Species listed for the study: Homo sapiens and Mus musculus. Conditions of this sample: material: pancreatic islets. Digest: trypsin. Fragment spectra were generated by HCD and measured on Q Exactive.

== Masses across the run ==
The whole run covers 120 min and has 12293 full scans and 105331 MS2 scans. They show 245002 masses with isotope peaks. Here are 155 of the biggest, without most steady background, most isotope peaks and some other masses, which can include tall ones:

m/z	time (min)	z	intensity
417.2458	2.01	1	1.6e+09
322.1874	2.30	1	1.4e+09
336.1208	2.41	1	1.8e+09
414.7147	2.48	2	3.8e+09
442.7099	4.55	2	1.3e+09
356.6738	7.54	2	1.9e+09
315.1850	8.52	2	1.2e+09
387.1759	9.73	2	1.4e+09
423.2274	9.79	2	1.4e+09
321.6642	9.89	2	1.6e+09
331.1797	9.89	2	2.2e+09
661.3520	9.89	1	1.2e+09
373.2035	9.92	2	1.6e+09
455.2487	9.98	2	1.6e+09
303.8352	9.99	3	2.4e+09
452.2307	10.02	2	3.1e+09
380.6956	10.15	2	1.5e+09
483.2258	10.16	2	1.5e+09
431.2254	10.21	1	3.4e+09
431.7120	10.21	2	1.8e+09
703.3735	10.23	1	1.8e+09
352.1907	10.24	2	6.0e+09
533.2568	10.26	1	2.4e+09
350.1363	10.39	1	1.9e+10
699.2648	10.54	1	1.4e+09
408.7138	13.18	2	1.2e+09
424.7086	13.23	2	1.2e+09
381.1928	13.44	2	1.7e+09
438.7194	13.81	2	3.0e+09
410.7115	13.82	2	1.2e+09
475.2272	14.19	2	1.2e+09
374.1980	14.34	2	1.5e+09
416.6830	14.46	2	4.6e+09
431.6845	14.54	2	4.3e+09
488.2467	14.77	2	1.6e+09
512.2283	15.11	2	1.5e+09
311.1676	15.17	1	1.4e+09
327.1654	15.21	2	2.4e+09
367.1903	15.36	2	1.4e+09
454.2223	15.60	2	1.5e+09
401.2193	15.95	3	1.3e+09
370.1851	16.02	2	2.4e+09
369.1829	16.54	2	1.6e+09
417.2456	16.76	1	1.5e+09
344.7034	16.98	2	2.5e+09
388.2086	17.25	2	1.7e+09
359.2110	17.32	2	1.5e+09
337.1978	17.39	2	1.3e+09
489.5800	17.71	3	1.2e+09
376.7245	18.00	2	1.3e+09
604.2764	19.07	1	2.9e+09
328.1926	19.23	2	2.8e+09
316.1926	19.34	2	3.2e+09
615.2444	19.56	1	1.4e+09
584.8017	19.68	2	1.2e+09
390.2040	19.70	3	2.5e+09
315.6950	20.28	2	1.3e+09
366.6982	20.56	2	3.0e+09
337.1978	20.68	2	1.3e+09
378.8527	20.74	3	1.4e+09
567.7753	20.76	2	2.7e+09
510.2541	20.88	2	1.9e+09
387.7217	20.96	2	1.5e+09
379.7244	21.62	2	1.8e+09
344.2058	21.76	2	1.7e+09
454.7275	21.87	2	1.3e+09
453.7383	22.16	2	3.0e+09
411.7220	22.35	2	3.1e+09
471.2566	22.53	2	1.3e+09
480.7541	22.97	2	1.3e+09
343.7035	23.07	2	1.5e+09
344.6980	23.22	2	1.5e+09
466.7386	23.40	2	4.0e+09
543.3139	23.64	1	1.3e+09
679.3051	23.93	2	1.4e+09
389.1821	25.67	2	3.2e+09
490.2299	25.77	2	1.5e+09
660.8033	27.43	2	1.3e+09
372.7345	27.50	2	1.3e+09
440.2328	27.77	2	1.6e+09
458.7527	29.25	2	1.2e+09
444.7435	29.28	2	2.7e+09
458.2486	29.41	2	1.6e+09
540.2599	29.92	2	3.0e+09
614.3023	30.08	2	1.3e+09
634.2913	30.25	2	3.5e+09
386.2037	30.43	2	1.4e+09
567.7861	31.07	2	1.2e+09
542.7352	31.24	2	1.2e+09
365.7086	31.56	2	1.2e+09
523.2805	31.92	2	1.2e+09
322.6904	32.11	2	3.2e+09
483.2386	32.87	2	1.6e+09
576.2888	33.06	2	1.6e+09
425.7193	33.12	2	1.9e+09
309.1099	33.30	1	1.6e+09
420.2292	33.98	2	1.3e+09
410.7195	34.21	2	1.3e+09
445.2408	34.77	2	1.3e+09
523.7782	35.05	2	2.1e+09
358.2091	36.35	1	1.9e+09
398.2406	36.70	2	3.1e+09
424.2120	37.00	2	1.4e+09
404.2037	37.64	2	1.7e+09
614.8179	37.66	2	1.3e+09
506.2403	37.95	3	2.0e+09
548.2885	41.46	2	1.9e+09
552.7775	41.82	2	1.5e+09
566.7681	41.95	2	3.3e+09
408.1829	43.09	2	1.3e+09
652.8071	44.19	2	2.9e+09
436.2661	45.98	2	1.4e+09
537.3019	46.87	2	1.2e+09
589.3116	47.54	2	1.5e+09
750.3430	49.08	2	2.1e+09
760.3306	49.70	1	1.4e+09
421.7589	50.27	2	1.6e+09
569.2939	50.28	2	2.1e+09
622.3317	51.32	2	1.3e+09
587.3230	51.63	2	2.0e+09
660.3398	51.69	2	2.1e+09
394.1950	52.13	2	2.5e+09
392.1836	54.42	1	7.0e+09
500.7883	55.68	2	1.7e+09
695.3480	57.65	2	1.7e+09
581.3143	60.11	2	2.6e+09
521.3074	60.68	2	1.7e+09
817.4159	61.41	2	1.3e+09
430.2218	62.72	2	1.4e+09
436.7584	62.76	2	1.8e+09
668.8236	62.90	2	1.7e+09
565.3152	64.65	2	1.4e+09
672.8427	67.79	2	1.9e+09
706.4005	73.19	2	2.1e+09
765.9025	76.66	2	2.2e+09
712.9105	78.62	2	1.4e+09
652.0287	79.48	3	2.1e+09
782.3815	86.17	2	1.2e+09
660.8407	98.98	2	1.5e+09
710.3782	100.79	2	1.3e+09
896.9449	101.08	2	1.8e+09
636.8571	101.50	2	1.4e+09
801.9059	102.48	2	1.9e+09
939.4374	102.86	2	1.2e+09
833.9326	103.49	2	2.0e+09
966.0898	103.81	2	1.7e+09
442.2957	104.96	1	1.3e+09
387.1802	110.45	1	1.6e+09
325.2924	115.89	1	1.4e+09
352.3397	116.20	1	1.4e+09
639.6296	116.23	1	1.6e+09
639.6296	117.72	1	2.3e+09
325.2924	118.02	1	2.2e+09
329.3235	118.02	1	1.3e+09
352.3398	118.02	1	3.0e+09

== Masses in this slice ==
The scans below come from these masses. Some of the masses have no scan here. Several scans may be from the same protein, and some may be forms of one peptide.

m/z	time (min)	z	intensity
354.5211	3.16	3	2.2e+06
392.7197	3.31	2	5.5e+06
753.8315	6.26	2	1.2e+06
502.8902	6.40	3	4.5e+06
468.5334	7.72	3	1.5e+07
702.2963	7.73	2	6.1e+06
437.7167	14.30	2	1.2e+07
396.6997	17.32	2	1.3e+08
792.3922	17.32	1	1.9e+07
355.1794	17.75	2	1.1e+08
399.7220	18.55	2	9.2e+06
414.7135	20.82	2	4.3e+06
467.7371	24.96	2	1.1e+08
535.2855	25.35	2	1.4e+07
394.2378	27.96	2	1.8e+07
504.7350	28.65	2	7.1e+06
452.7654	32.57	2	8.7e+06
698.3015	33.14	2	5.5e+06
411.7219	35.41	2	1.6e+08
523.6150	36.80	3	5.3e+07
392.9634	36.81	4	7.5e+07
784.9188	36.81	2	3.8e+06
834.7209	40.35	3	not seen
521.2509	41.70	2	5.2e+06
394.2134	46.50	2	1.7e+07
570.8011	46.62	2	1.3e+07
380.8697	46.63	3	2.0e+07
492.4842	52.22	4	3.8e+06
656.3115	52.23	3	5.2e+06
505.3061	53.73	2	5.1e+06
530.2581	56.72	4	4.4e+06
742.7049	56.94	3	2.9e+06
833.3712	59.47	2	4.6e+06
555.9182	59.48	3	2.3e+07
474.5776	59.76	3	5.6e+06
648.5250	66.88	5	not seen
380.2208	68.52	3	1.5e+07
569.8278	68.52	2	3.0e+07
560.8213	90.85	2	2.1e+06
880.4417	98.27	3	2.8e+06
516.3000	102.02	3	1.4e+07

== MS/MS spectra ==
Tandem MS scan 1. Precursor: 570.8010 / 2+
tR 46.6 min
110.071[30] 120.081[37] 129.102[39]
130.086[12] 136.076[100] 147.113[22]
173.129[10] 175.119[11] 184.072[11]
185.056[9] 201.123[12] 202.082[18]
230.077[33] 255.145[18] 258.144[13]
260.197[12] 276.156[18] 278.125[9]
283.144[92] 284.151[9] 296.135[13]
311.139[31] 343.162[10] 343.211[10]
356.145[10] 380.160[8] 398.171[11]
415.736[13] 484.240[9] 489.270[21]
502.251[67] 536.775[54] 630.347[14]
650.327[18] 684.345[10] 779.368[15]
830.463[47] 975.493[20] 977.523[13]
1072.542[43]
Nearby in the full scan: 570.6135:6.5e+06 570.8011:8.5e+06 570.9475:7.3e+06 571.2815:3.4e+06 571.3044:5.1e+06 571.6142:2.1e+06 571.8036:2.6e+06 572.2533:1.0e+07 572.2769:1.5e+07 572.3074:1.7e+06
Peptide matches:
1. YFSLKPEEK - 0.99
Protein: CD2-associated protein (CD2AP, Q9Y5K6)
Interpreted peaks: immonium F = 120.081, y1-18 = 129.102, y1-17 = 130.086, immonium Y = 136.076, y1 = 147.113, int. SL-28 = 173.129, int. SL = 201.123, y2-18 = 258.144, y2 = 276.156, a2 = 283.144, b2 = 311.139, int. PEE = 356.145, b3-18 = 380.160, b3 = 398.171, y7^2 = 415.736, y4-18 = 484.240, y8^2 = 489.270, y4 = 502.251, y5 = 630.347, y7 = 830.463, y8 = 977.523
Likely interfering peptide: NDIASHPPVEGSYAPR/3 at m/z 570.61, with y1 = 175.119, b2 = 230.077, b3 = 343.162, y3 = 343.211, y6 = 650.327, y7 = 779.368, y9 = 975.493, y10 = 1072.542

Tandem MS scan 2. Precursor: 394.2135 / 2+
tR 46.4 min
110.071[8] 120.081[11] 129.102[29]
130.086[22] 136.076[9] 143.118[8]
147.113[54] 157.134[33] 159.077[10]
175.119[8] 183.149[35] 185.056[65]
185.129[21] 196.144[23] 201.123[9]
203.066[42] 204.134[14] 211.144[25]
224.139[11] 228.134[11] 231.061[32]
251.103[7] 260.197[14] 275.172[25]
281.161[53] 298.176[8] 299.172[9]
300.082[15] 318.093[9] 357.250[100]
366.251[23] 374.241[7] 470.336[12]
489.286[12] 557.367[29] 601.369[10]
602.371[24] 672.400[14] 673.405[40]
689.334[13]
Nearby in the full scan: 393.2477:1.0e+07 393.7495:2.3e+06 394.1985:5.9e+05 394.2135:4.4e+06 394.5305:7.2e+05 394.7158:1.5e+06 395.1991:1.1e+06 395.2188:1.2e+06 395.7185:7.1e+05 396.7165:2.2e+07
Peptide matches:
1. DDSLPIK - 0.99
Protein: CD2-associated protein (CD2AP, Q9Y5K6)
Interpreted peaks: y1-18 = 129.102, y1-17 = 130.086, y1 = 147.113, a2 = 203.066, b2 = 231.061, y2 = 260.197, int. SLP = 298.176, b3-18 = 300.082, b3 = 318.093, y3 = 357.250, y4 = 470.336, y5 = 557.367, y6 = 672.400

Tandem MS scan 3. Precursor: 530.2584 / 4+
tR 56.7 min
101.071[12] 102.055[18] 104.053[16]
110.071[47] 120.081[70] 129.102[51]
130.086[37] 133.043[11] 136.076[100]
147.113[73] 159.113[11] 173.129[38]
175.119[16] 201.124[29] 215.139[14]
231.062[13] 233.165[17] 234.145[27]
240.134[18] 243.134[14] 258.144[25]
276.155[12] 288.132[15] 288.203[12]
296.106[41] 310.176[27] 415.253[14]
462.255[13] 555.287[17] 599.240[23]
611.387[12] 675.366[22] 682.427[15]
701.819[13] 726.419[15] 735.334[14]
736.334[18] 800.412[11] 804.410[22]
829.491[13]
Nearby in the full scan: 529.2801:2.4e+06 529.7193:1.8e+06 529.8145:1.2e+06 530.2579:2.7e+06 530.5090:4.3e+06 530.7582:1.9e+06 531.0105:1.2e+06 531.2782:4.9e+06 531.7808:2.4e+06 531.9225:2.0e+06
Peptide matches:
1. YQHEQMNATHTQLFLEK - 0.60
Protein: Thyroid receptor-interacting protein 11 (TRIP11, Q15643), if the peptide is right
Interpreted peaks: immonium Q = 101.071, immonium E = 102.055, immonium M = 104.053, immonium H = 110.071, immonium F = 120.081, y1-18 = 129.102, y1-17 = 130.086, immonium Y = 136.076, y1 = 147.113, y2-18 = 258.144, y2 = 276.155

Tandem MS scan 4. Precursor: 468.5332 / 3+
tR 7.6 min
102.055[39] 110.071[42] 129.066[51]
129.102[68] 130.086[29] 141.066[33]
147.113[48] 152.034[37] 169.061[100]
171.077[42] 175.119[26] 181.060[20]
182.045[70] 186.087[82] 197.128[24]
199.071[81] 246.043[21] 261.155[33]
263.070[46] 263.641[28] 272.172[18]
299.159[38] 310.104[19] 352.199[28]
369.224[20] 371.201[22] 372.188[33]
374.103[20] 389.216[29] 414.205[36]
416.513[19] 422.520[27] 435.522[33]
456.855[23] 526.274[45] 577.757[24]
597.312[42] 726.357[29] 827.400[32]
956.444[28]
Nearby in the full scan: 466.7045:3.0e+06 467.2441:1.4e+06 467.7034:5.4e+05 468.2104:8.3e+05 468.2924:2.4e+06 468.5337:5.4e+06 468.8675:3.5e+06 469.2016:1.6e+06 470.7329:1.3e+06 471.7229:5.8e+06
Peptide matches:
1. GQDM[+15.9949]ETEAHQNK - 0.99
Protein: Transmembrane emp24 domain-containing protein 2 (TMED2, Q15363)
Interpreted peaks: immonium E = 102.055, immonium H = 110.071, y1-18 = 129.102, y1-17 = 130.086, y1 = 147.113, b2-17 = 169.061, b2 = 186.087, y2 = 261.155, int. DM[+15.9949] = 263.070, y4^2 = 263.641, y5^2 = 299.159, y3-18 = 371.201, y3-17 = 372.188, y3 = 389.216, y7^2 = 414.205, y4 = 526.274, y5 = 597.312, y6 = 726.357, y7 = 827.400, y8 = 956.444

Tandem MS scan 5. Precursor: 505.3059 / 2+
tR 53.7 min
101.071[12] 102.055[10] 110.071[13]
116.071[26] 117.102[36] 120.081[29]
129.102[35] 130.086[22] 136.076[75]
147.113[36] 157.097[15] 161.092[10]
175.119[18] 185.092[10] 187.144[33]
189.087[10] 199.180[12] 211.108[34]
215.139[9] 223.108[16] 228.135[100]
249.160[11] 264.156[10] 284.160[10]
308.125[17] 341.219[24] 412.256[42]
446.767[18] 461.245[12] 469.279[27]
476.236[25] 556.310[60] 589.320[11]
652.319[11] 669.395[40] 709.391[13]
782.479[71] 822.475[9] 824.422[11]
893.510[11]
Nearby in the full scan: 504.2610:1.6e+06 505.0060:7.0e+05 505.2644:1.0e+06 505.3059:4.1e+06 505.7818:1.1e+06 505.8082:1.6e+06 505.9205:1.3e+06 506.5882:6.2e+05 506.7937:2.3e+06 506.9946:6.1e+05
Peptide matches:
1. VQLISGPPAK - 0.99
Protein: Structural maintenance of chromosomes flexible hinge domain-containing protein 1 (SMCHD1, A6NHR9)
Interpreted peaks: immonium Q = 101.071, y1-18 = 129.102, y1-17 = 130.086, y1 = 147.113, b2-17 = 211.108, b2 = 228.135, b3 = 341.219, y4 = 412.256, y9-18^2 = 446.767, y5 = 469.279, y6 = 556.310, y7 = 669.395, y8 = 782.479, y9-17 = 893.510

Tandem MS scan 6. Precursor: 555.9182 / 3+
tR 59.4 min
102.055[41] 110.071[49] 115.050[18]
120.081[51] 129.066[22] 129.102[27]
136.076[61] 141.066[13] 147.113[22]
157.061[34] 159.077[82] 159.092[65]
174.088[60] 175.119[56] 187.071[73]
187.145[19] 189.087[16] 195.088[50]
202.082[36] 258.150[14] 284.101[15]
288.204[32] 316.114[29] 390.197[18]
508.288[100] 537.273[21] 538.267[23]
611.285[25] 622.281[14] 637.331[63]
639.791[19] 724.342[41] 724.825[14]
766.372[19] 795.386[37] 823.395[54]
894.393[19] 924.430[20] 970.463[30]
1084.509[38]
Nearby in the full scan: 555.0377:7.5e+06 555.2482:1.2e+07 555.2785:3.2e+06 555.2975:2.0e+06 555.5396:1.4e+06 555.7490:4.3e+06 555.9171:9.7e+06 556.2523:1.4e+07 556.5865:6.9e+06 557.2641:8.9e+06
Peptide matches:
1. NSWGHNFGEEGYIR - 0.99
Protein: Cathepsin S (CTSS, P25774)
Interpreted peaks: immonium E = 102.055, immonium H = 110.071, immonium F = 120.081, immonium Y = 136.076, int. GE-28 = 159.077, immonium W = 159.092, a2 = 174.088, y1 = 175.119, int. GE = 187.071, int. GH = 195.088, b2 = 202.082, y2 = 288.204, int. GEE = 316.114, y4 = 508.288, y10^2 = 611.285, y5 = 637.331, y11^2 = 639.791, y6 = 766.372, y7 = 823.395, y8 = 970.463, y9 = 1084.509

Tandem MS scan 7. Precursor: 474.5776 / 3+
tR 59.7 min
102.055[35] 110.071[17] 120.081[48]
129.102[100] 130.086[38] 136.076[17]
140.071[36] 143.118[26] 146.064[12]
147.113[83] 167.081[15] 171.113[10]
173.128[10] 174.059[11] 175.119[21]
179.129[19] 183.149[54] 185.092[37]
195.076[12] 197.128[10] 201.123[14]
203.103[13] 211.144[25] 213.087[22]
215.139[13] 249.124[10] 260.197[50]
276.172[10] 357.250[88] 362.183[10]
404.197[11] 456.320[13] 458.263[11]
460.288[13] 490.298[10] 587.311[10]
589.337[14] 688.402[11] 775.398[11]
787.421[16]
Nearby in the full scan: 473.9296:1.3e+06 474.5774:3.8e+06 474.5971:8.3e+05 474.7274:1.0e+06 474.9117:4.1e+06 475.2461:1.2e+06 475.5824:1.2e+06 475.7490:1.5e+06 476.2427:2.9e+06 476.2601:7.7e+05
Relative to scan 2, the neutral mass is about 634.30 Da heavier. The peaks in common include scan 2's y1, y2 and y3.
Peptide matches:
1. ETEFKDDSLPIK - 0.90
Protein: CD2-associated protein (CD2AP, Q9Y5K6)
Interpreted peaks: a1 = 102.055, immonium F = 120.081, y1-18 = 129.102, y1-17 = 130.086, y1 = 147.113, int. SL-28 = 173.128, y3^2 = 179.129, int. LP-28 = 183.149, int. SL = 201.123, a2 = 203.103, int. LP = 211.144, b2-18 = 213.087, y2 = 260.197, int. FK = 276.172, y3 = 357.250, y8^2 = 458.263, y10-18^2 = 587.311, y7 = 787.421

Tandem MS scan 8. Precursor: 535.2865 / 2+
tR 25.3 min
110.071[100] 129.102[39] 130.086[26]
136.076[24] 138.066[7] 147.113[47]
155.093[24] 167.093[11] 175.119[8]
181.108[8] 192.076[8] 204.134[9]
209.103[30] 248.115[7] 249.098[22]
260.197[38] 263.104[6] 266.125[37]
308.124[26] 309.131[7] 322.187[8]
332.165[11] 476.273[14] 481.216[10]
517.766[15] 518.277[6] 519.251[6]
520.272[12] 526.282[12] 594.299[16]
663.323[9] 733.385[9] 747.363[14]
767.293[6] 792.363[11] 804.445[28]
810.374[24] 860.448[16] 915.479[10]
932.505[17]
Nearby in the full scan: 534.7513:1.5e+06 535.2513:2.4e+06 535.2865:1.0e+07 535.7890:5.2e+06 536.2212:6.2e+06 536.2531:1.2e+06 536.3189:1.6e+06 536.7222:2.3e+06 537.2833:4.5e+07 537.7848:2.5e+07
Peptide matches:
1. HQTNISELK - 0.99
Protein: Band 4.1-like protein 3 (EPB41L3, Q9Y2J2)
Interpreted peaks: immonium H = 110.071, y1-18 = 129.102, y1-17 = 130.086, y1 = 147.113, b2-18 = 248.115, b2-17 = 249.098, y2 = 260.197, b2 = 266.125, b6-18^2 = 332.165, y4 = 476.273, b4 = 481.216, prec-18^2 = 526.282, b5 = 594.299, b6-18 = 663.323, b7-18 = 792.363, y7 = 804.445, b7 = 810.374, y8-17 = 915.479, y8 = 932.505
Likely interfering peptide: AHLLDNTER/2 at m/z 534.78, with y1 = 175.119, b2 = 209.103, b3 = 322.187, y4 = 519.251, y6 = 747.363, y7 = 860.448

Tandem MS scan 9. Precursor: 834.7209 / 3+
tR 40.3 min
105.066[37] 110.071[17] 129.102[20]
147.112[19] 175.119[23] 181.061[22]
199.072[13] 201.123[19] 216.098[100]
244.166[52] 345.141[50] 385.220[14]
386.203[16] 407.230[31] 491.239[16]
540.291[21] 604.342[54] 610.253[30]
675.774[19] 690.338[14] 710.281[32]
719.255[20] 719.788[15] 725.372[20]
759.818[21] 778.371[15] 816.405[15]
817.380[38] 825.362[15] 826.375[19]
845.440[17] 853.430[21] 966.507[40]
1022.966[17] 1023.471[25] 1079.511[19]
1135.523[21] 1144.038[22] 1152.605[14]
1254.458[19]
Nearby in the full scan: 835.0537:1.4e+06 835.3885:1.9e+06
Peptide matches:
1. SQEIDDHQHEMSVLQNAHQQK - 0.99
Protein: Thyroid receptor-interacting protein 11 (TRIP11, Q15643)
Interpreted peaks: immonium H = 110.071, y1-18 = 129.102, y1 = 147.112, b2-17 = 199.072, b2 = 216.098, b3 = 345.141, y3-18 = 385.220, y3-17 = 386.203, y4 = 540.291, b10^2 = 610.253, b11^2 = 675.774, b12-18^2 = 710.281, y6 = 725.372, b13-18^2 = 759.818, b14^2 = 825.362, y7 = 853.430, y8 = 966.507, y17^2 = 1022.966, y17^2 M+1 = 1023.471, y18^2 = 1079.511, y19-17^2 = 1135.523, y19^2 = 1144.038, y10 = 1152.605

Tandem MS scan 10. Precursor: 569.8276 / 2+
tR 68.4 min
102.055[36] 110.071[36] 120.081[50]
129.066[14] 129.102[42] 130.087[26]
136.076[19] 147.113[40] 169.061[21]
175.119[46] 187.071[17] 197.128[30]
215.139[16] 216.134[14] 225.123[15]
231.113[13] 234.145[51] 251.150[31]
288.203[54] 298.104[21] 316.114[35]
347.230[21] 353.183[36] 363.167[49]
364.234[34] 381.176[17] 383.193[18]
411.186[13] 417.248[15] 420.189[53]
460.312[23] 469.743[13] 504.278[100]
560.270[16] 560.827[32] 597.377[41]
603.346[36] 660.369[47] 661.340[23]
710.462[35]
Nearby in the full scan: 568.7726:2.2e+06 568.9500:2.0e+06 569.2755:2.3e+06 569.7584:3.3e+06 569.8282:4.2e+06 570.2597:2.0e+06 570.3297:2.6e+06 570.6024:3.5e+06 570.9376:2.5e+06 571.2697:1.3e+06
Peptide matches:
1. EGEIIHLISK - 0.99
Protein: CD2-associated protein (CD2AP, Q9Y5K6)
Interpreted peaks: a1 = 102.055, immonium H = 110.071, y1-18 = 129.102, y1-17 = 130.087, y1 = 147.113, b2-18 = 169.061, b2 = 187.071, y2-18 = 216.134, y2 = 234.145, b3-18 = 298.104, b3 = 316.114, y3 = 347.230, int. IIH = 364.234, b4-18 = 411.186, y4 = 460.312, prec-18^2 = 560.827, y5 = 597.377, b6-18 = 661.340, y6 = 710.462

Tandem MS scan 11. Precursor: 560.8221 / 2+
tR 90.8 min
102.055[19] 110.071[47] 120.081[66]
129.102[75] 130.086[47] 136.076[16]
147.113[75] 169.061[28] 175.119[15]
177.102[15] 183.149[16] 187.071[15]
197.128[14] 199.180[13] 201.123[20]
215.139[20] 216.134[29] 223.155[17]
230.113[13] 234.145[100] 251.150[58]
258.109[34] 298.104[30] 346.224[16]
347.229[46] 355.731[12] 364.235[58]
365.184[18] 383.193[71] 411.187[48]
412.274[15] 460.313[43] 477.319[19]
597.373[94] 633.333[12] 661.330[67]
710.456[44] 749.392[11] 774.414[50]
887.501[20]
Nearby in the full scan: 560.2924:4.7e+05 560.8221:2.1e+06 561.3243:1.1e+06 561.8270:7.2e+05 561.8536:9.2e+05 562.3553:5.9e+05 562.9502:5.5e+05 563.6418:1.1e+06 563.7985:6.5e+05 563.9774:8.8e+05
Against scan 10, this peptide measures about 18.01 Da lighter. Recurring here: that scan's b2, y1, y2, y3, y4, y5 and y6. Moved by the same mass: scan 10's b3 to 298.104.
Peptide matches:
1. EGE[-18.0106]IIHLISK - 0.85
2. E[-18.0106]GEIIHLISK - 0.05
Positional isomers that this scan does not fully resolve.
Protein: CD2-associated protein (CD2AP, Q9Y5K6)
Interpreted peaks, assuming the first: a1 = 102.055, immonium H = 110.071, y1-18 = 129.102, y1-17 = 130.086, y1 = 147.113, b2-18 = 169.061, b2 = 187.071, int. IS = 201.123, y2-18 = 216.134, int. IH-28 = 223.155, y2 = 234.145, int. IH = 251.150, b3 = 298.104, y3 = 347.229, y6^2 = 355.731, int. IIH = 364.235, a4 = 383.193, b4 = 411.187, y7^2 = 412.274, y4 = 460.313, int. IIHL = 477.319, y5 = 597.373, a6 = 633.333, b6 = 661.330, y6 = 710.456, b7 = 774.414, b8 = 887.501

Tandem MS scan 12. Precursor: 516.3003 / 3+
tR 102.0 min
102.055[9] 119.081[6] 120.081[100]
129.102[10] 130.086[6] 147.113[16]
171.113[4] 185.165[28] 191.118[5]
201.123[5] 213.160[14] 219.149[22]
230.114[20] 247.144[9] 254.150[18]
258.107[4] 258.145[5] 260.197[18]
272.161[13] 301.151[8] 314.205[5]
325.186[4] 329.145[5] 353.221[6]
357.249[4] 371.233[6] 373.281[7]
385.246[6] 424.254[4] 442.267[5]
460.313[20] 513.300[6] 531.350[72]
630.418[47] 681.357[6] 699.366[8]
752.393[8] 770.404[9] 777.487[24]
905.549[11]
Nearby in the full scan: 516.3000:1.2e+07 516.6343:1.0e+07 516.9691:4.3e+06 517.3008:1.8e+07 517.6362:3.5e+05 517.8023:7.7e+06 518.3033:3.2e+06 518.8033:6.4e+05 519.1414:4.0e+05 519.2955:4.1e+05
Peptide matches:
1. EKALAFEQLLKEK - 0.90
Protein: Thyroid receptor-interacting protein 11 (TRIP11, Q15643)
Interpreted peaks: a1 = 102.055, immonium F = 120.081, y1-18 = 129.102, y1-17 = 130.086, y1 = 147.113, b2 = 258.145, y6-17^2 = 371.233, b4-18 = 424.254, b4 = 442.267, b5 = 513.300, y5 = 630.418

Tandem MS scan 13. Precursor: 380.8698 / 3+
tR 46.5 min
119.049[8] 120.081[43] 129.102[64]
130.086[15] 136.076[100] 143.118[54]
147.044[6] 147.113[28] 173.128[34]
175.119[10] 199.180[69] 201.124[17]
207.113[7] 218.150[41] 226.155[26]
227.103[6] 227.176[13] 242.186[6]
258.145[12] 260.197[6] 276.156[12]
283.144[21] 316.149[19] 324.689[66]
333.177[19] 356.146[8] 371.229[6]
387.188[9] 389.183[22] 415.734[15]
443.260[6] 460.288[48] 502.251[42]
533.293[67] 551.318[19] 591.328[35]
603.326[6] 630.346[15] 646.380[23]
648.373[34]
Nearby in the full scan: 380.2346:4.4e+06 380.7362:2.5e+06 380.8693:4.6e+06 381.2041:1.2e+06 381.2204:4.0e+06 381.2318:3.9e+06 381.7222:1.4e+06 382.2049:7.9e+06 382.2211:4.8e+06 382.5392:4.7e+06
The same neutral mass as scan 1, at another charge and at about the same time. Recurring here: scan 1's y1, y2, y4, y5 and y7^2.
Peptide matches:
1. YFSLKPEEK - 0.99
Protein: CD2-associated protein (CD2AP, Q9Y5K6)
Interpreted peaks: immonium F = 120.081, y1-18 = 129.102, y1-17 = 130.086, immonium Y = 136.076, y1 = 147.113, y2-18 = 258.145, y2 = 276.156, a2 = 283.144, int. PEE = 356.146, y3-18 = 387.188, y7^2 = 415.734, y4 = 502.251, y5 = 630.346

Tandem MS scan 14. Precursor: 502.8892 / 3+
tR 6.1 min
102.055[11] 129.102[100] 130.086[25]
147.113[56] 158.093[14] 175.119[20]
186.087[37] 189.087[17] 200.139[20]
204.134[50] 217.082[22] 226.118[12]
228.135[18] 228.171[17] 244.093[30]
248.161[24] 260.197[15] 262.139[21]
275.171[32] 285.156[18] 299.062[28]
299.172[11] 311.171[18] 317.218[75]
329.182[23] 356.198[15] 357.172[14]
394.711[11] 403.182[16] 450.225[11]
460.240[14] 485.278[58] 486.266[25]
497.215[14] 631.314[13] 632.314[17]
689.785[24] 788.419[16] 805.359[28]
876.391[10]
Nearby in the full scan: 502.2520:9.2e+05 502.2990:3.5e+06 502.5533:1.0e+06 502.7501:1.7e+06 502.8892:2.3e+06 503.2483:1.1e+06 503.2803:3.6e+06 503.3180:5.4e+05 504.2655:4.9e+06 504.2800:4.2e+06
Peptide matches:
1. KAEEERDEEEDK - 0.90
Protein: Band 4.1-like protein 3 (EPB41L3, Q9Y2J2)
Interpreted peaks: immonium E = 102.055, y1-18 = 129.102, y1-17 = 130.086, y1 = 147.113, b2 = 200.139, y2 = 262.139, b3-18 = 311.171, b3 = 329.182, prec-17^3 = 497.215, y11^2 = 689.785

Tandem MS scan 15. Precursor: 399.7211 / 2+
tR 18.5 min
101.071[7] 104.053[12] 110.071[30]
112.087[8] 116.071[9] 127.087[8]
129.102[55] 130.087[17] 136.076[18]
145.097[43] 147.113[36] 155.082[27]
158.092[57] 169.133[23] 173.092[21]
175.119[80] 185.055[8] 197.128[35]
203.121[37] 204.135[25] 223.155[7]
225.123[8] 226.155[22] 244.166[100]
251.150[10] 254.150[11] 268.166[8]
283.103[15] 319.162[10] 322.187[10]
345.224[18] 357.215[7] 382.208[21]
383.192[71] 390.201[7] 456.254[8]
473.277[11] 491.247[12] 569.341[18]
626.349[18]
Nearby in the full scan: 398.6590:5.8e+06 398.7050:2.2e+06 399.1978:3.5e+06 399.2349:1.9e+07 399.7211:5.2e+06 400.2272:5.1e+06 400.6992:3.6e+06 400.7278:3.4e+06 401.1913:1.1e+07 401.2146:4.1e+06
Peptide matches:
1. TAPVADPK - 0.90
Protein: Thyroid receptor-interacting protein 11 (TRIP11, Q15643)
Interpreted peaks: y1-18 = 129.102, y1-17 = 130.087, a2 = 145.097, y1 = 147.113, b2-18 = 155.082, b2 = 173.092, y2-18 = 226.155, y2 = 244.166, int. APV = 268.166, int. PVAD = 383.192, y6 = 626.349

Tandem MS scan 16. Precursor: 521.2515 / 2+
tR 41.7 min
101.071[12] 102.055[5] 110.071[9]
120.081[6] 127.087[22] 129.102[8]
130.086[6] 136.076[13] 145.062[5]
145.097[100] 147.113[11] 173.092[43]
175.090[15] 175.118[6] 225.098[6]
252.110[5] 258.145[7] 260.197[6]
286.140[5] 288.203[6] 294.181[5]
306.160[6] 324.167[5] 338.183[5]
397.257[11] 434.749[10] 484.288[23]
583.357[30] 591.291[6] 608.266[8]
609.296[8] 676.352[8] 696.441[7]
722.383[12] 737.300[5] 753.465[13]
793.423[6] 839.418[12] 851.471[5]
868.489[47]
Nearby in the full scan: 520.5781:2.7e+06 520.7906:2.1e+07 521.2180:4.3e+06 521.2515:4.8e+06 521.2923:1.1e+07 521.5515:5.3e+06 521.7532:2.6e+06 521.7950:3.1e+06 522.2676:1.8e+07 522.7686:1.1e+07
Peptide matches:
1. AMYSAELEK - 0.90
Protein: Thyroid receptor-interacting protein 11 (TRIP11, Q15643)
Interpreted peaks: immonium E = 102.055, y1-18 = 129.102, y1-17 = 130.086, immonium Y = 136.076, y1 = 147.113, a2 = 175.090, y2-18 = 258.145, y6 = 676.352, y7 = 839.418
Likely interfering peptide: TADGIVSHLK/2 at m/z 520.79, with b2 = 173.092, y2 = 260.197, y3 = 397.257, y4 = 484.288, y5 = 583.357, y6 = 696.441, y7 = 753.465, y8 = 868.489

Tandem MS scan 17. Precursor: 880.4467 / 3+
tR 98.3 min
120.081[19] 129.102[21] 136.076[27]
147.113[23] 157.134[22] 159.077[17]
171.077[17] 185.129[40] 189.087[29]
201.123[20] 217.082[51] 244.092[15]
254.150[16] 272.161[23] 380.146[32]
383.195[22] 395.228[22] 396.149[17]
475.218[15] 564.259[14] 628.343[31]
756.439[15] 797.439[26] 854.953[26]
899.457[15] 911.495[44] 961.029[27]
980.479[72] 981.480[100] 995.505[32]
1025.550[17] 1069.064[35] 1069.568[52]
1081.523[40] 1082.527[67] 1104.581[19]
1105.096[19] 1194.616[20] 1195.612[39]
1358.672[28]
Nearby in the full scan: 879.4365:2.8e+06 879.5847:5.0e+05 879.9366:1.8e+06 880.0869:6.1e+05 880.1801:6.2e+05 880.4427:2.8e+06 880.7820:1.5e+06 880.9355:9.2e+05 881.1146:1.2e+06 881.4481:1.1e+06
Peptide matches:
1. ENSTASEVLDSLSQSVHVKPENLR - 0.90
Protein: Isoform 3 of Ubiquitin carboxyl-terminal hydrolase 19 (USP19, O94966-3) (or a close relative)
Interpreted peaks: b2 = 244.092, y5 = 628.343, y6 = 756.439, y14^2 = 797.439, y15^2 = 854.953, y16^2 = 911.495, y17^2 = 961.029, y18^2 = 1025.550, y19^2 = 1069.064, y19^2 M+1 = 1069.568, y20^2 = 1104.581

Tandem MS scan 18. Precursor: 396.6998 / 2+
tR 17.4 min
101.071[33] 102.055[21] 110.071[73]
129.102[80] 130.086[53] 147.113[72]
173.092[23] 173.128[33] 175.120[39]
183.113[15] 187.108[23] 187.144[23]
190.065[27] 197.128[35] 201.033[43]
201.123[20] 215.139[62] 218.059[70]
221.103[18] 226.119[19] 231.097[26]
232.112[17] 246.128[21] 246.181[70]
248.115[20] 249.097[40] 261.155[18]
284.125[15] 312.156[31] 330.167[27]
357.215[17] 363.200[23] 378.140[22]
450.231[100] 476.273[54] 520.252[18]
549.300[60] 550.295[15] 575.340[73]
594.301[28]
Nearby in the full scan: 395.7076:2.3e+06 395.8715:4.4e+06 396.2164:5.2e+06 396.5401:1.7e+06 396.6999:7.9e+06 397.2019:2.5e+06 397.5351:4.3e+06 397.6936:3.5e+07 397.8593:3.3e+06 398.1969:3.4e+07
Peptide matches:
1. GC[+57.0215]VTEVK - 0.95
Protein: Cathepsin S (CTSS, P25774)
Interpreted peaks: immonium E = 102.055, y1-18 = 129.102, y1-17 = 130.086, y1 = 147.113, a2 = 190.065, b2 = 218.059, y2 = 246.181, int. VTE-18 = 312.156, int. VTE = 330.167, y3-18 = 357.215, y4 = 476.273, y5 = 575.340

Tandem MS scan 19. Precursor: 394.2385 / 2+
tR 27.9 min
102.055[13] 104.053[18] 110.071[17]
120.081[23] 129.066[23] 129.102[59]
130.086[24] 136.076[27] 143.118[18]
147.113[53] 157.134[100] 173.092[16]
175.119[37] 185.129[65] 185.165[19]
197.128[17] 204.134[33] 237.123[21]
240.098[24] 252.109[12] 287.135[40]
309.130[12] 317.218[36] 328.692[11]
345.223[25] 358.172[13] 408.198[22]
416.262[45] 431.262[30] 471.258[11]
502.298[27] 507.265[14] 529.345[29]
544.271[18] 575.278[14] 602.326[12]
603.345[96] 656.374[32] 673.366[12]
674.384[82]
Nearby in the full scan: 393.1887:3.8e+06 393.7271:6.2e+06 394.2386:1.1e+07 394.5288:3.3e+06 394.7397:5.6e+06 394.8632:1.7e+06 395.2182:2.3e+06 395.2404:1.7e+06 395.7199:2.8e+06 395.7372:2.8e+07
Peptide matches:
1. IATANLGK - 0.99
Protein: Transmembrane protein 214 (TMEM214, Q6NUQ4)
Interpreted peaks: y1-18 = 129.102, y1-17 = 130.086, y1 = 147.113, a2 = 157.134, int. AT = 173.092, b2 = 185.129, y2 = 204.134, int. TAN = 287.135, y3 = 317.218, y7-18^2 = 328.692, int. ATAN = 358.172, y4 = 431.262, b5 = 471.258, y5 = 502.298, y6 = 603.345, y7-18 = 656.374, y7 = 674.384
Likely interfering peptide: NHGVVMPDANK/3 at m/z 394.53, with b2 = 252.109, b3 = 309.130, b4 = 408.198, b5 = 507.265, y5 = 544.271

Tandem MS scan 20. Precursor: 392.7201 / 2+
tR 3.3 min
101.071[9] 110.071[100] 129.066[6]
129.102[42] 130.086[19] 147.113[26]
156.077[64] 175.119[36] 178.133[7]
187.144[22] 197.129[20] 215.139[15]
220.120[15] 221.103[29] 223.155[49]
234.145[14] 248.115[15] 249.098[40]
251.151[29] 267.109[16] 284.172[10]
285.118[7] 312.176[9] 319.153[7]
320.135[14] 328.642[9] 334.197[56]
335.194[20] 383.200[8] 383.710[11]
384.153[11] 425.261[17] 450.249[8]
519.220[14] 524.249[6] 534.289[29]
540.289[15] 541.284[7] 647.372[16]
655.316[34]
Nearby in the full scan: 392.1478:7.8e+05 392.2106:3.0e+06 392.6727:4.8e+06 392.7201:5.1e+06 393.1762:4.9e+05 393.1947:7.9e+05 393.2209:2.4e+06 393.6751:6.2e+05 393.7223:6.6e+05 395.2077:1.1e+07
Peptide matches:
1. HIAQTSK - 0.99
Protein: Thyroid receptor-interacting protein 11 (TRIP11, Q15643)
Interpreted peaks: immonium Q = 101.071, immonium H = 110.071, y1-18 = 129.102, y1-17 = 130.086, y1 = 147.113, a2 = 223.155, y2 = 234.145, b2 = 251.151, y3 = 335.194, prec-18^2 = 383.710, b4 = 450.249, y5 = 534.289, y6 = 647.372

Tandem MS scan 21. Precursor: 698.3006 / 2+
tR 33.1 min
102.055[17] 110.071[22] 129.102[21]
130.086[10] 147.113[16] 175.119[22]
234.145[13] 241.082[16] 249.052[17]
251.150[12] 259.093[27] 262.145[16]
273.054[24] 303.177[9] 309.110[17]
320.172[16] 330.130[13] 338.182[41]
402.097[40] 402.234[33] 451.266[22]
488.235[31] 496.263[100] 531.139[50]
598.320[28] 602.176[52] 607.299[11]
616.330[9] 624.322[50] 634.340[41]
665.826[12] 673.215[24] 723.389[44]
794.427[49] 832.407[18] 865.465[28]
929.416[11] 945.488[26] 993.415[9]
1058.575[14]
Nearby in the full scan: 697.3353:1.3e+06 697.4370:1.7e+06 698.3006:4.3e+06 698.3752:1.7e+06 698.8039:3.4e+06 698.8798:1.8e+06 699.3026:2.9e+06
Peptide matches:
1. C[+39.9949]EEEAAVQPHSR - 0.75
Protein: LIM and calponin homology domains-containing protein 1 (LIMCH1, Q9UPQ0), if the peptide is right
Interpreted peaks: immonium E = 102.055, immonium H = 110.071, y1 = 175.119, int. EE-18 = 241.082, int. EE = 259.093, b2 = 273.054, int. EEA = 330.130, b3 = 402.097, y4 = 496.263, b4 = 531.139, b5 = 602.176, y5-17 = 607.299, y5 = 624.322, b6 = 673.215, y6 = 723.389, y7 = 794.427, y8 = 865.465

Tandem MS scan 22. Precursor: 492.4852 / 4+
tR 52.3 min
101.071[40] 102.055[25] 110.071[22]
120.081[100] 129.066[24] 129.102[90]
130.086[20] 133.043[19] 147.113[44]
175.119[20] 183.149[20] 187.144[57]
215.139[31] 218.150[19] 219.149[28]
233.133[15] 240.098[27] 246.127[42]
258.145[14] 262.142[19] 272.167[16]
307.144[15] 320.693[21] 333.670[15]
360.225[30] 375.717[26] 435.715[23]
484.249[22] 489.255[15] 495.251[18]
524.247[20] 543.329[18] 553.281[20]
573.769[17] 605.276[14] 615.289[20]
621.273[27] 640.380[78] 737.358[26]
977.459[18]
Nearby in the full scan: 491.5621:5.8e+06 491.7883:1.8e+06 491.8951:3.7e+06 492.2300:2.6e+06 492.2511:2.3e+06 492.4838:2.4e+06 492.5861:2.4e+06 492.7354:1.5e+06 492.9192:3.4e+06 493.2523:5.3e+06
Peptide matches:
1. RAAETHFGFETVSEEEK - 0.90
Protein: 2-methoxy-6-polyprenyl-1,4-benzoquinol methylase, mitochondrial (COQ5, Q5HYK3)
Interpreted peaks: immonium E = 102.055, immonium H = 110.071, immonium F = 120.081, y1-18 = 129.102, y1-17 = 130.086, y1 = 147.113, y2-18 = 258.145, b6^2 = 333.670, b8^2 = 435.715, b10^2 = 573.769, b11-18^2 = 615.289, y5 = 621.273

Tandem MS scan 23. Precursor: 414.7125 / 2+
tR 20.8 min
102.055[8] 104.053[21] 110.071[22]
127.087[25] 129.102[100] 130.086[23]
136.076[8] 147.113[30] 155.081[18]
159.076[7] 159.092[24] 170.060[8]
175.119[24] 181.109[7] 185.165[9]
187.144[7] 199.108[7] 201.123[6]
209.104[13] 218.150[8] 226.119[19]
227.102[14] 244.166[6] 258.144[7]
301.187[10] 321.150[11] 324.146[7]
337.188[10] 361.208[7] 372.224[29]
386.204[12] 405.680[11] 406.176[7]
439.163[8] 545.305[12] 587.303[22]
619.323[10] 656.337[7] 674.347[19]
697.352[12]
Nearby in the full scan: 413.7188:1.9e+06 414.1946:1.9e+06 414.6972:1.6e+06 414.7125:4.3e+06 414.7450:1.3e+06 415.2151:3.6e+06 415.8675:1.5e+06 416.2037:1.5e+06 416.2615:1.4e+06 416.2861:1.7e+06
Peptide matches: none found

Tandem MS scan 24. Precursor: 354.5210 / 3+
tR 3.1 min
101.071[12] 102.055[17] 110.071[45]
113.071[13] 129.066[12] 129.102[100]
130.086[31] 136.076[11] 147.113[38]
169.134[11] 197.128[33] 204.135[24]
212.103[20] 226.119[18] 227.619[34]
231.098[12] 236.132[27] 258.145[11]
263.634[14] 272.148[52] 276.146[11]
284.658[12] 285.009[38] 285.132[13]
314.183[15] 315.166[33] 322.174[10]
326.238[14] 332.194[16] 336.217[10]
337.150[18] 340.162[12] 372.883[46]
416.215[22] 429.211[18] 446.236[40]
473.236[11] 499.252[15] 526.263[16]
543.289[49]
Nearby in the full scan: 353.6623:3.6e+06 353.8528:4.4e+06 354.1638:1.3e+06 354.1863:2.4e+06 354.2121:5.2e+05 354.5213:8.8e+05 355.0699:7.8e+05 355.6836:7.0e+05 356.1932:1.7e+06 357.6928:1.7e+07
Peptide matches:
1. KEELETANK - 0.90
Protein: DNA topoisomerase 2-beta (Top2b, Q64511, Mus musculus)
Interpreted peaks: immonium E = 102.055, y1-18 = 129.102, y1-17 = 130.086, y1 = 147.113, b2 = 258.145, y3-18 = 314.183, b5^2 = 315.166, y3 = 332.194, y4-17 = 416.215

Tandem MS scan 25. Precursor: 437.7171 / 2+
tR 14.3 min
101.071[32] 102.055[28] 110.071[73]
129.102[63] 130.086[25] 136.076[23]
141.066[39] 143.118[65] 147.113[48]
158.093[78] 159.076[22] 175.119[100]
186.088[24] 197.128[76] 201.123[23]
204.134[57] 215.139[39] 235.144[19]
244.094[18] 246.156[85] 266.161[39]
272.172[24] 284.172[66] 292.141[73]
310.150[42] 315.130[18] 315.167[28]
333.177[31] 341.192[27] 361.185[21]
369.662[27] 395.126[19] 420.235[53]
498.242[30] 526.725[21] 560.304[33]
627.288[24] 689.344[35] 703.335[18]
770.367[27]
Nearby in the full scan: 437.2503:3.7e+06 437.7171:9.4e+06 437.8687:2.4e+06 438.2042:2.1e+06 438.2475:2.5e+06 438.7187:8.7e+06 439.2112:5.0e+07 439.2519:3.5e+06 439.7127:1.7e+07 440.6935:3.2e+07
Peptide matches:
1. NAENLEGK - 0.99
Protein: Thyroid receptor-interacting protein 11 (TRIP11, Q15643)
Interpreted peaks: immonium E = 102.055, y1-18 = 129.102, y1-17 = 130.086, y1 = 147.113, a2 = 158.093, b2 = 186.088, y2 = 204.134, b3 = 315.130, y3-18 = 315.167, y3 = 333.177, y5 = 560.304, y6 = 689.344

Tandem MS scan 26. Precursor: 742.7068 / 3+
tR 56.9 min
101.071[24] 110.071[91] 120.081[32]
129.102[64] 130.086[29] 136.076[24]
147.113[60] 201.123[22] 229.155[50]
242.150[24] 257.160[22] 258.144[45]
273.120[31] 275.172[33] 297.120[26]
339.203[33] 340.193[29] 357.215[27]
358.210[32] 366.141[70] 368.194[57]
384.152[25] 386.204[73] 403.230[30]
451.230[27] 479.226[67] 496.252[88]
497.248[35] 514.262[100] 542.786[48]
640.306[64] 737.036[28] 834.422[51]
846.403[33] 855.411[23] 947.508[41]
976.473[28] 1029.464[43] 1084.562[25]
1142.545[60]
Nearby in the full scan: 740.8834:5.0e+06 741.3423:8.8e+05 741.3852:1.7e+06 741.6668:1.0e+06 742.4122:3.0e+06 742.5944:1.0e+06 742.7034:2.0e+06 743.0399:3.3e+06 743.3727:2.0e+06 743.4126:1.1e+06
Peptide matches:
1. ERQEEQSAAIHISETLEQK - 0.90
Protein: Band 4.1-like protein 3 (EPB41L3, Q9Y2J2)
Interpreted peaks: immonium Q = 101.071, immonium H = 110.071, y1-18 = 129.102, y1-17 = 130.086, y1 = 147.113, int. IS = 201.123, y2-18 = 257.160, y2-17 = 258.144, y2 = 275.172, y3-18 = 386.204, y9^2 = 542.786, b11^2 = 640.306, prec-17^3 = 737.036, y7 = 834.422, b15-18^2 = 846.403, b15^2 = 855.411, y8 = 947.508, b17^2 = 976.473, b9 = 1029.464, y9 = 1084.562, b10 = 1142.545

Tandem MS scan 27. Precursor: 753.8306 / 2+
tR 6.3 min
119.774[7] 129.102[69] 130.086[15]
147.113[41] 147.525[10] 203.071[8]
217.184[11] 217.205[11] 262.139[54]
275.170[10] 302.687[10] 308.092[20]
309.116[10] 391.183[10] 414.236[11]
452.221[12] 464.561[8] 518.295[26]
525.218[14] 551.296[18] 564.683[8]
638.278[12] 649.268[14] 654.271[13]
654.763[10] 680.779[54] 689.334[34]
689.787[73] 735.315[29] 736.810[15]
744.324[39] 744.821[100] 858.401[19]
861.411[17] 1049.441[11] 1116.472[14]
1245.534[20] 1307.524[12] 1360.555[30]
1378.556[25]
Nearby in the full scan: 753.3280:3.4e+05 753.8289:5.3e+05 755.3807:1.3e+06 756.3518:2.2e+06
Same neutral mass as scan 14, at another charge and at about the same time. The peaks in common include scan 14's y1, y2 and y11^2.
Peptide matches:
1. KAEEERDEEEDK - 0.99
Protein: Band 4.1-like protein 3 (EPB41L3, Q9Y2J2)
Interpreted peaks: y1-18 = 129.102, y1-17 = 130.086, y1 = 147.113, y2 = 262.139, y3 = 391.183, y8^2 = 525.218, y5 = 649.268, y10^2 = 654.271, b11^2 = 680.779, y11^2 = 689.787, prec-18^2 = 744.821, b7 = 858.401, y8 = 1049.441, b9 = 1116.472, b10 = 1245.534, y10 = 1307.524, b11 = 1360.555, y11 = 1378.556

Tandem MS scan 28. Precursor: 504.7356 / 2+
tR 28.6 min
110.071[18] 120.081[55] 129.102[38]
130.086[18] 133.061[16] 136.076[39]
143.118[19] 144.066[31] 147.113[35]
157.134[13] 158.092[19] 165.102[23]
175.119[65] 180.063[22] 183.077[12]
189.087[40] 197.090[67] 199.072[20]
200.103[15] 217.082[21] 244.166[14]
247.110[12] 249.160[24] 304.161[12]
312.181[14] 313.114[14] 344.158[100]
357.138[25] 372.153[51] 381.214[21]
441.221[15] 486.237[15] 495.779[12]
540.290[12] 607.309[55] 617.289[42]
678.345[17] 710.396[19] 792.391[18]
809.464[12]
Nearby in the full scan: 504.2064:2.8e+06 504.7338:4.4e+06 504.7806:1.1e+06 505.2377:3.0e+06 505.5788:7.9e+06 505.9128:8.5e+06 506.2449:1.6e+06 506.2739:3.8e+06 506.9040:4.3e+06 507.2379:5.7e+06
Peptide matches:
1. DTNAPESFK - 0.99
Protein: Thyroid receptor-interacting protein 11 (TRIP11, Q15643)
Interpreted peaks: immonium F = 120.081, y1-18 = 129.102, y1-17 = 130.086, y1 = 147.113, a2 = 189.087, b2-18 = 199.072, b2 = 217.082, y5^2 = 304.161, b3-18 = 313.114, y3 = 381.214, y5 = 607.309, y6 = 678.345, y7 = 792.391

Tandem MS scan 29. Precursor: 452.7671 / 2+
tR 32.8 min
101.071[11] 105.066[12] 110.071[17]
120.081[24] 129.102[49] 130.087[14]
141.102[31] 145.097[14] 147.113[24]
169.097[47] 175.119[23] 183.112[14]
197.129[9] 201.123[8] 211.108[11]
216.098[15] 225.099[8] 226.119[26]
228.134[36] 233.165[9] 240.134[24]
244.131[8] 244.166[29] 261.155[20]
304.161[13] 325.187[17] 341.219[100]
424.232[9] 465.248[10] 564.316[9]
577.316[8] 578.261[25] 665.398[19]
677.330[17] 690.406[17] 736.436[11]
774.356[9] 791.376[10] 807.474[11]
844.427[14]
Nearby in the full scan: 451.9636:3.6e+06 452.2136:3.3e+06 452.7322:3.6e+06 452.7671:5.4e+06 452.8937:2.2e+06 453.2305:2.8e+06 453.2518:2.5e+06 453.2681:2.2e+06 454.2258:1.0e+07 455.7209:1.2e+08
Peptide matches:
1. PAAPQVPPK - 0.99
Protein: CD2-associated protein (CD2AP, Q9Y5K6)
Interpreted peaks: immonium Q = 101.071, y1-18 = 129.102, y1-17 = 130.087, a2 = 141.102, y1 = 147.113, b2 = 169.097, int. VP = 197.129, int. PQ = 226.119, int. QV = 228.134, b3 = 240.134, y2 = 244.166, int. PQV = 325.187, y3 = 341.219, b5 = 465.248, b6 = 564.316, y6 = 665.398, y7 = 736.436, y8 = 807.474

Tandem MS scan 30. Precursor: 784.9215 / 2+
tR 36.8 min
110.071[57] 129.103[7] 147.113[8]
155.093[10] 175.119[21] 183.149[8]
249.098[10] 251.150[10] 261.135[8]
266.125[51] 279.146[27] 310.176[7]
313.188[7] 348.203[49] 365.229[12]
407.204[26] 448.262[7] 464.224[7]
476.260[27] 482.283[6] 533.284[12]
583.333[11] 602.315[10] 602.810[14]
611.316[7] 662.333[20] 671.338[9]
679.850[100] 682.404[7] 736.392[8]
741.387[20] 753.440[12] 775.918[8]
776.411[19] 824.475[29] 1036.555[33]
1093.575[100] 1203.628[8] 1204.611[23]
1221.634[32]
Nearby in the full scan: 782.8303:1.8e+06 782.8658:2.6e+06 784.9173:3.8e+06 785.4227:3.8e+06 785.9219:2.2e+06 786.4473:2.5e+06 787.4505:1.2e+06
Peptide matches:
1. PIHQGPDAAVTGHIR - 0.99
Protein: Coatomer subunit beta (COPB1, P53618)
Interpreted peaks: immonium H = 110.071, y1 = 175.119, a2 = 183.149, int. IH = 251.150, int. HQ = 266.125, b3 = 348.203, b4 = 476.260, y4 = 482.283, b5 = 533.284, y5 = 583.333, y12-18^2 = 602.315, y12-17^2 = 602.810, y12^2 = 611.316, y13-17^2 = 671.338, y13^2 = 679.850, y6 = 682.404, y14^2 = 736.392, y7 = 753.440, prec-18^2 = 775.918, prec-17^2 = 776.411, y8 = 824.475, y10 = 1036.555, y11 = 1093.575, y12-18 = 1203.628, y12-17 = 1204.611, y12 = 1221.634

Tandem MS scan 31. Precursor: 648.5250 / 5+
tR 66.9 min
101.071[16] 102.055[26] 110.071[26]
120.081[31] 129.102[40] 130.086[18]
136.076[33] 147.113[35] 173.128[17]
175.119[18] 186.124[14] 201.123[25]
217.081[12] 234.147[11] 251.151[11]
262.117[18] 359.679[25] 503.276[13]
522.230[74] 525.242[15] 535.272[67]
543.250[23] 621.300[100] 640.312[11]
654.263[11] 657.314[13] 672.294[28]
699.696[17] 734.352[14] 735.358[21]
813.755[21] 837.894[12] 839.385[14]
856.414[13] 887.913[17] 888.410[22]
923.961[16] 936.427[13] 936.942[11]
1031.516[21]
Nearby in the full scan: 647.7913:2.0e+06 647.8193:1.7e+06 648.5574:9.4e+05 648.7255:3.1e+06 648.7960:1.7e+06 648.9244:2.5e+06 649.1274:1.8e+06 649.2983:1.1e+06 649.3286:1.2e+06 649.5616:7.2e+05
Peptide matches:
1. ERQEEQSAAIHISETLEQKPHFESSTVK - 0.90
Protein: Band 4.1-like protein 3 (EPB41L3, Q9Y2J2)
Interpreted peaks: immonium Q = 101.071, a1 = 102.055, immonium H = 110.071, immonium F = 120.081, y1-18 = 129.102, y1-17 = 130.086, y1 = 147.113, b4-18 = 525.242, b4 = 543.250, b11^2 = 640.312, b5 = 672.294, y18^3 = 699.696, y22^3 = 813.755, y16^2 = 923.961, y9 = 1031.516

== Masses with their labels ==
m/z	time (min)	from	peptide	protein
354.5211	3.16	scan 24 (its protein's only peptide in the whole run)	KEELETANK	Top2b (rests on one peptide)
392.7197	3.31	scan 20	HIAQTSK	TRIP11
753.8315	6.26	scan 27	KAEEERDEEEDK	EPB41L3
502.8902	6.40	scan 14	KAEEERDEEEDK	EPB41L3
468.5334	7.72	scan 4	GQDM[+15.9949]ETEAHQNK	TMED2
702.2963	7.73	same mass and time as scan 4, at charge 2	GQDM[+15.9949]ETEAHQNK	TMED2
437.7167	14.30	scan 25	NAENLEGK	TRIP11
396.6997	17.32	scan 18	GC[+57.0215]VTEVK	CTSS
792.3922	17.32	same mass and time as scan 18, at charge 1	GC[+57.0215]VTEVK	CTSS
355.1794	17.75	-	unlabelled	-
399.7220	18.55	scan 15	TAPVADPK	TRIP11
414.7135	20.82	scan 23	unlabelled	-
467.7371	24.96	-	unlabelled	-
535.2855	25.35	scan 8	HQTNISELK	EPB41L3
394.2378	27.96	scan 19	IATANLGK	TMEM214
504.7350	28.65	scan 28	DTNAPESFK	TRIP11
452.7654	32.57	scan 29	PAAPQVPPK	CD2AP
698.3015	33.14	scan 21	C[+39.9949]EEEAAVQPHSR (uncertain)	LIMCH1, if the peptide is right
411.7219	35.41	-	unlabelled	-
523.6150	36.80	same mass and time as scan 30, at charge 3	PIHQGPDAAVTGHIR	COPB1
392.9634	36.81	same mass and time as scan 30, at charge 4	PIHQGPDAAVTGHIR	COPB1
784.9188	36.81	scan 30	PIHQGPDAAVTGHIR	COPB1
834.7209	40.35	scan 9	SQEIDDHQHEMSVLQNAHQQK	TRIP11
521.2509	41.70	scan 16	AMYSAELEK	TRIP11
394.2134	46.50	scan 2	DDSLPIK	CD2AP
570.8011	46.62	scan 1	YFSLKPEEK	CD2AP
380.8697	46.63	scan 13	YFSLKPEEK	CD2AP
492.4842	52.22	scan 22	RAAETHFGFETVSEEEK	COQ5
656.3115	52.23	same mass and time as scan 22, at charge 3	RAAETHFGFETVSEEEK	COQ5
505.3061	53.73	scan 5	VQLISGPPAK	SMCHD1
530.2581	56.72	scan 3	YQHEQMNATHTQLFLEK (uncertain)	TRIP11, if the peptide is right
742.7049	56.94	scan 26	ERQEEQSAAIHISETLEQK	EPB41L3
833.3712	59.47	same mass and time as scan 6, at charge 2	NSWGHNFGEEGYIR	CTSS
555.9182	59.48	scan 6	NSWGHNFGEEGYIR	CTSS
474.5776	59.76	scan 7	ETEFKDDSLPIK	CD2AP
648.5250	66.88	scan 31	ERQEEQSAAIHISETLEQKPHFESSTVK	EPB41L3
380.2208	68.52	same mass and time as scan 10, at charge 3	EGEIIHLISK	CD2AP
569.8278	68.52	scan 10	EGEIIHLISK	CD2AP
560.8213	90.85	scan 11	EGE[-18.0106]IIHLISK (site uncertain)	CD2AP
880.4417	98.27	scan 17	ENSTASEVLDSLSQSVHVKPENLR	USP19 (or a close relative)
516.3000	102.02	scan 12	EKALAFEQLLKEK	TRIP11

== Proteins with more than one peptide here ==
- Scans 1, 2, 7, 10, 11, 13 and 29: 5 peptides of CD2-associated protein (CD2AP, Q9Y5K6). These scans cover residues 60-71, 292-301, 361-369 and 382-390 of its 639 residues.
- Scans 6 and 18: 2 peptides of Cathepsin S (CTSS, P25774). These scans cover residues 125-131 and 298-311 of its 331 residues.
- Scans 8, 14, 26, 27 and 31: 4 peptides of Band 4.1-like protein 3 (EPB41L3, Q9Y2J2). These scans cover residues 473-484, 731-739 and 925-952 of its 1087 residues.
- Scans 9, 12, 15, 16, 20, 25 and 28: 7 peptides of Thyroid receptor-interacting protein 11 (TRIP11, Q15643). These scans cover residues 193-199, 226-246, 879-886, 1505-1517, 1689-1697, 1708-1715 and 1898-1906 of its 1979 residues. Scan 3 may belong here too.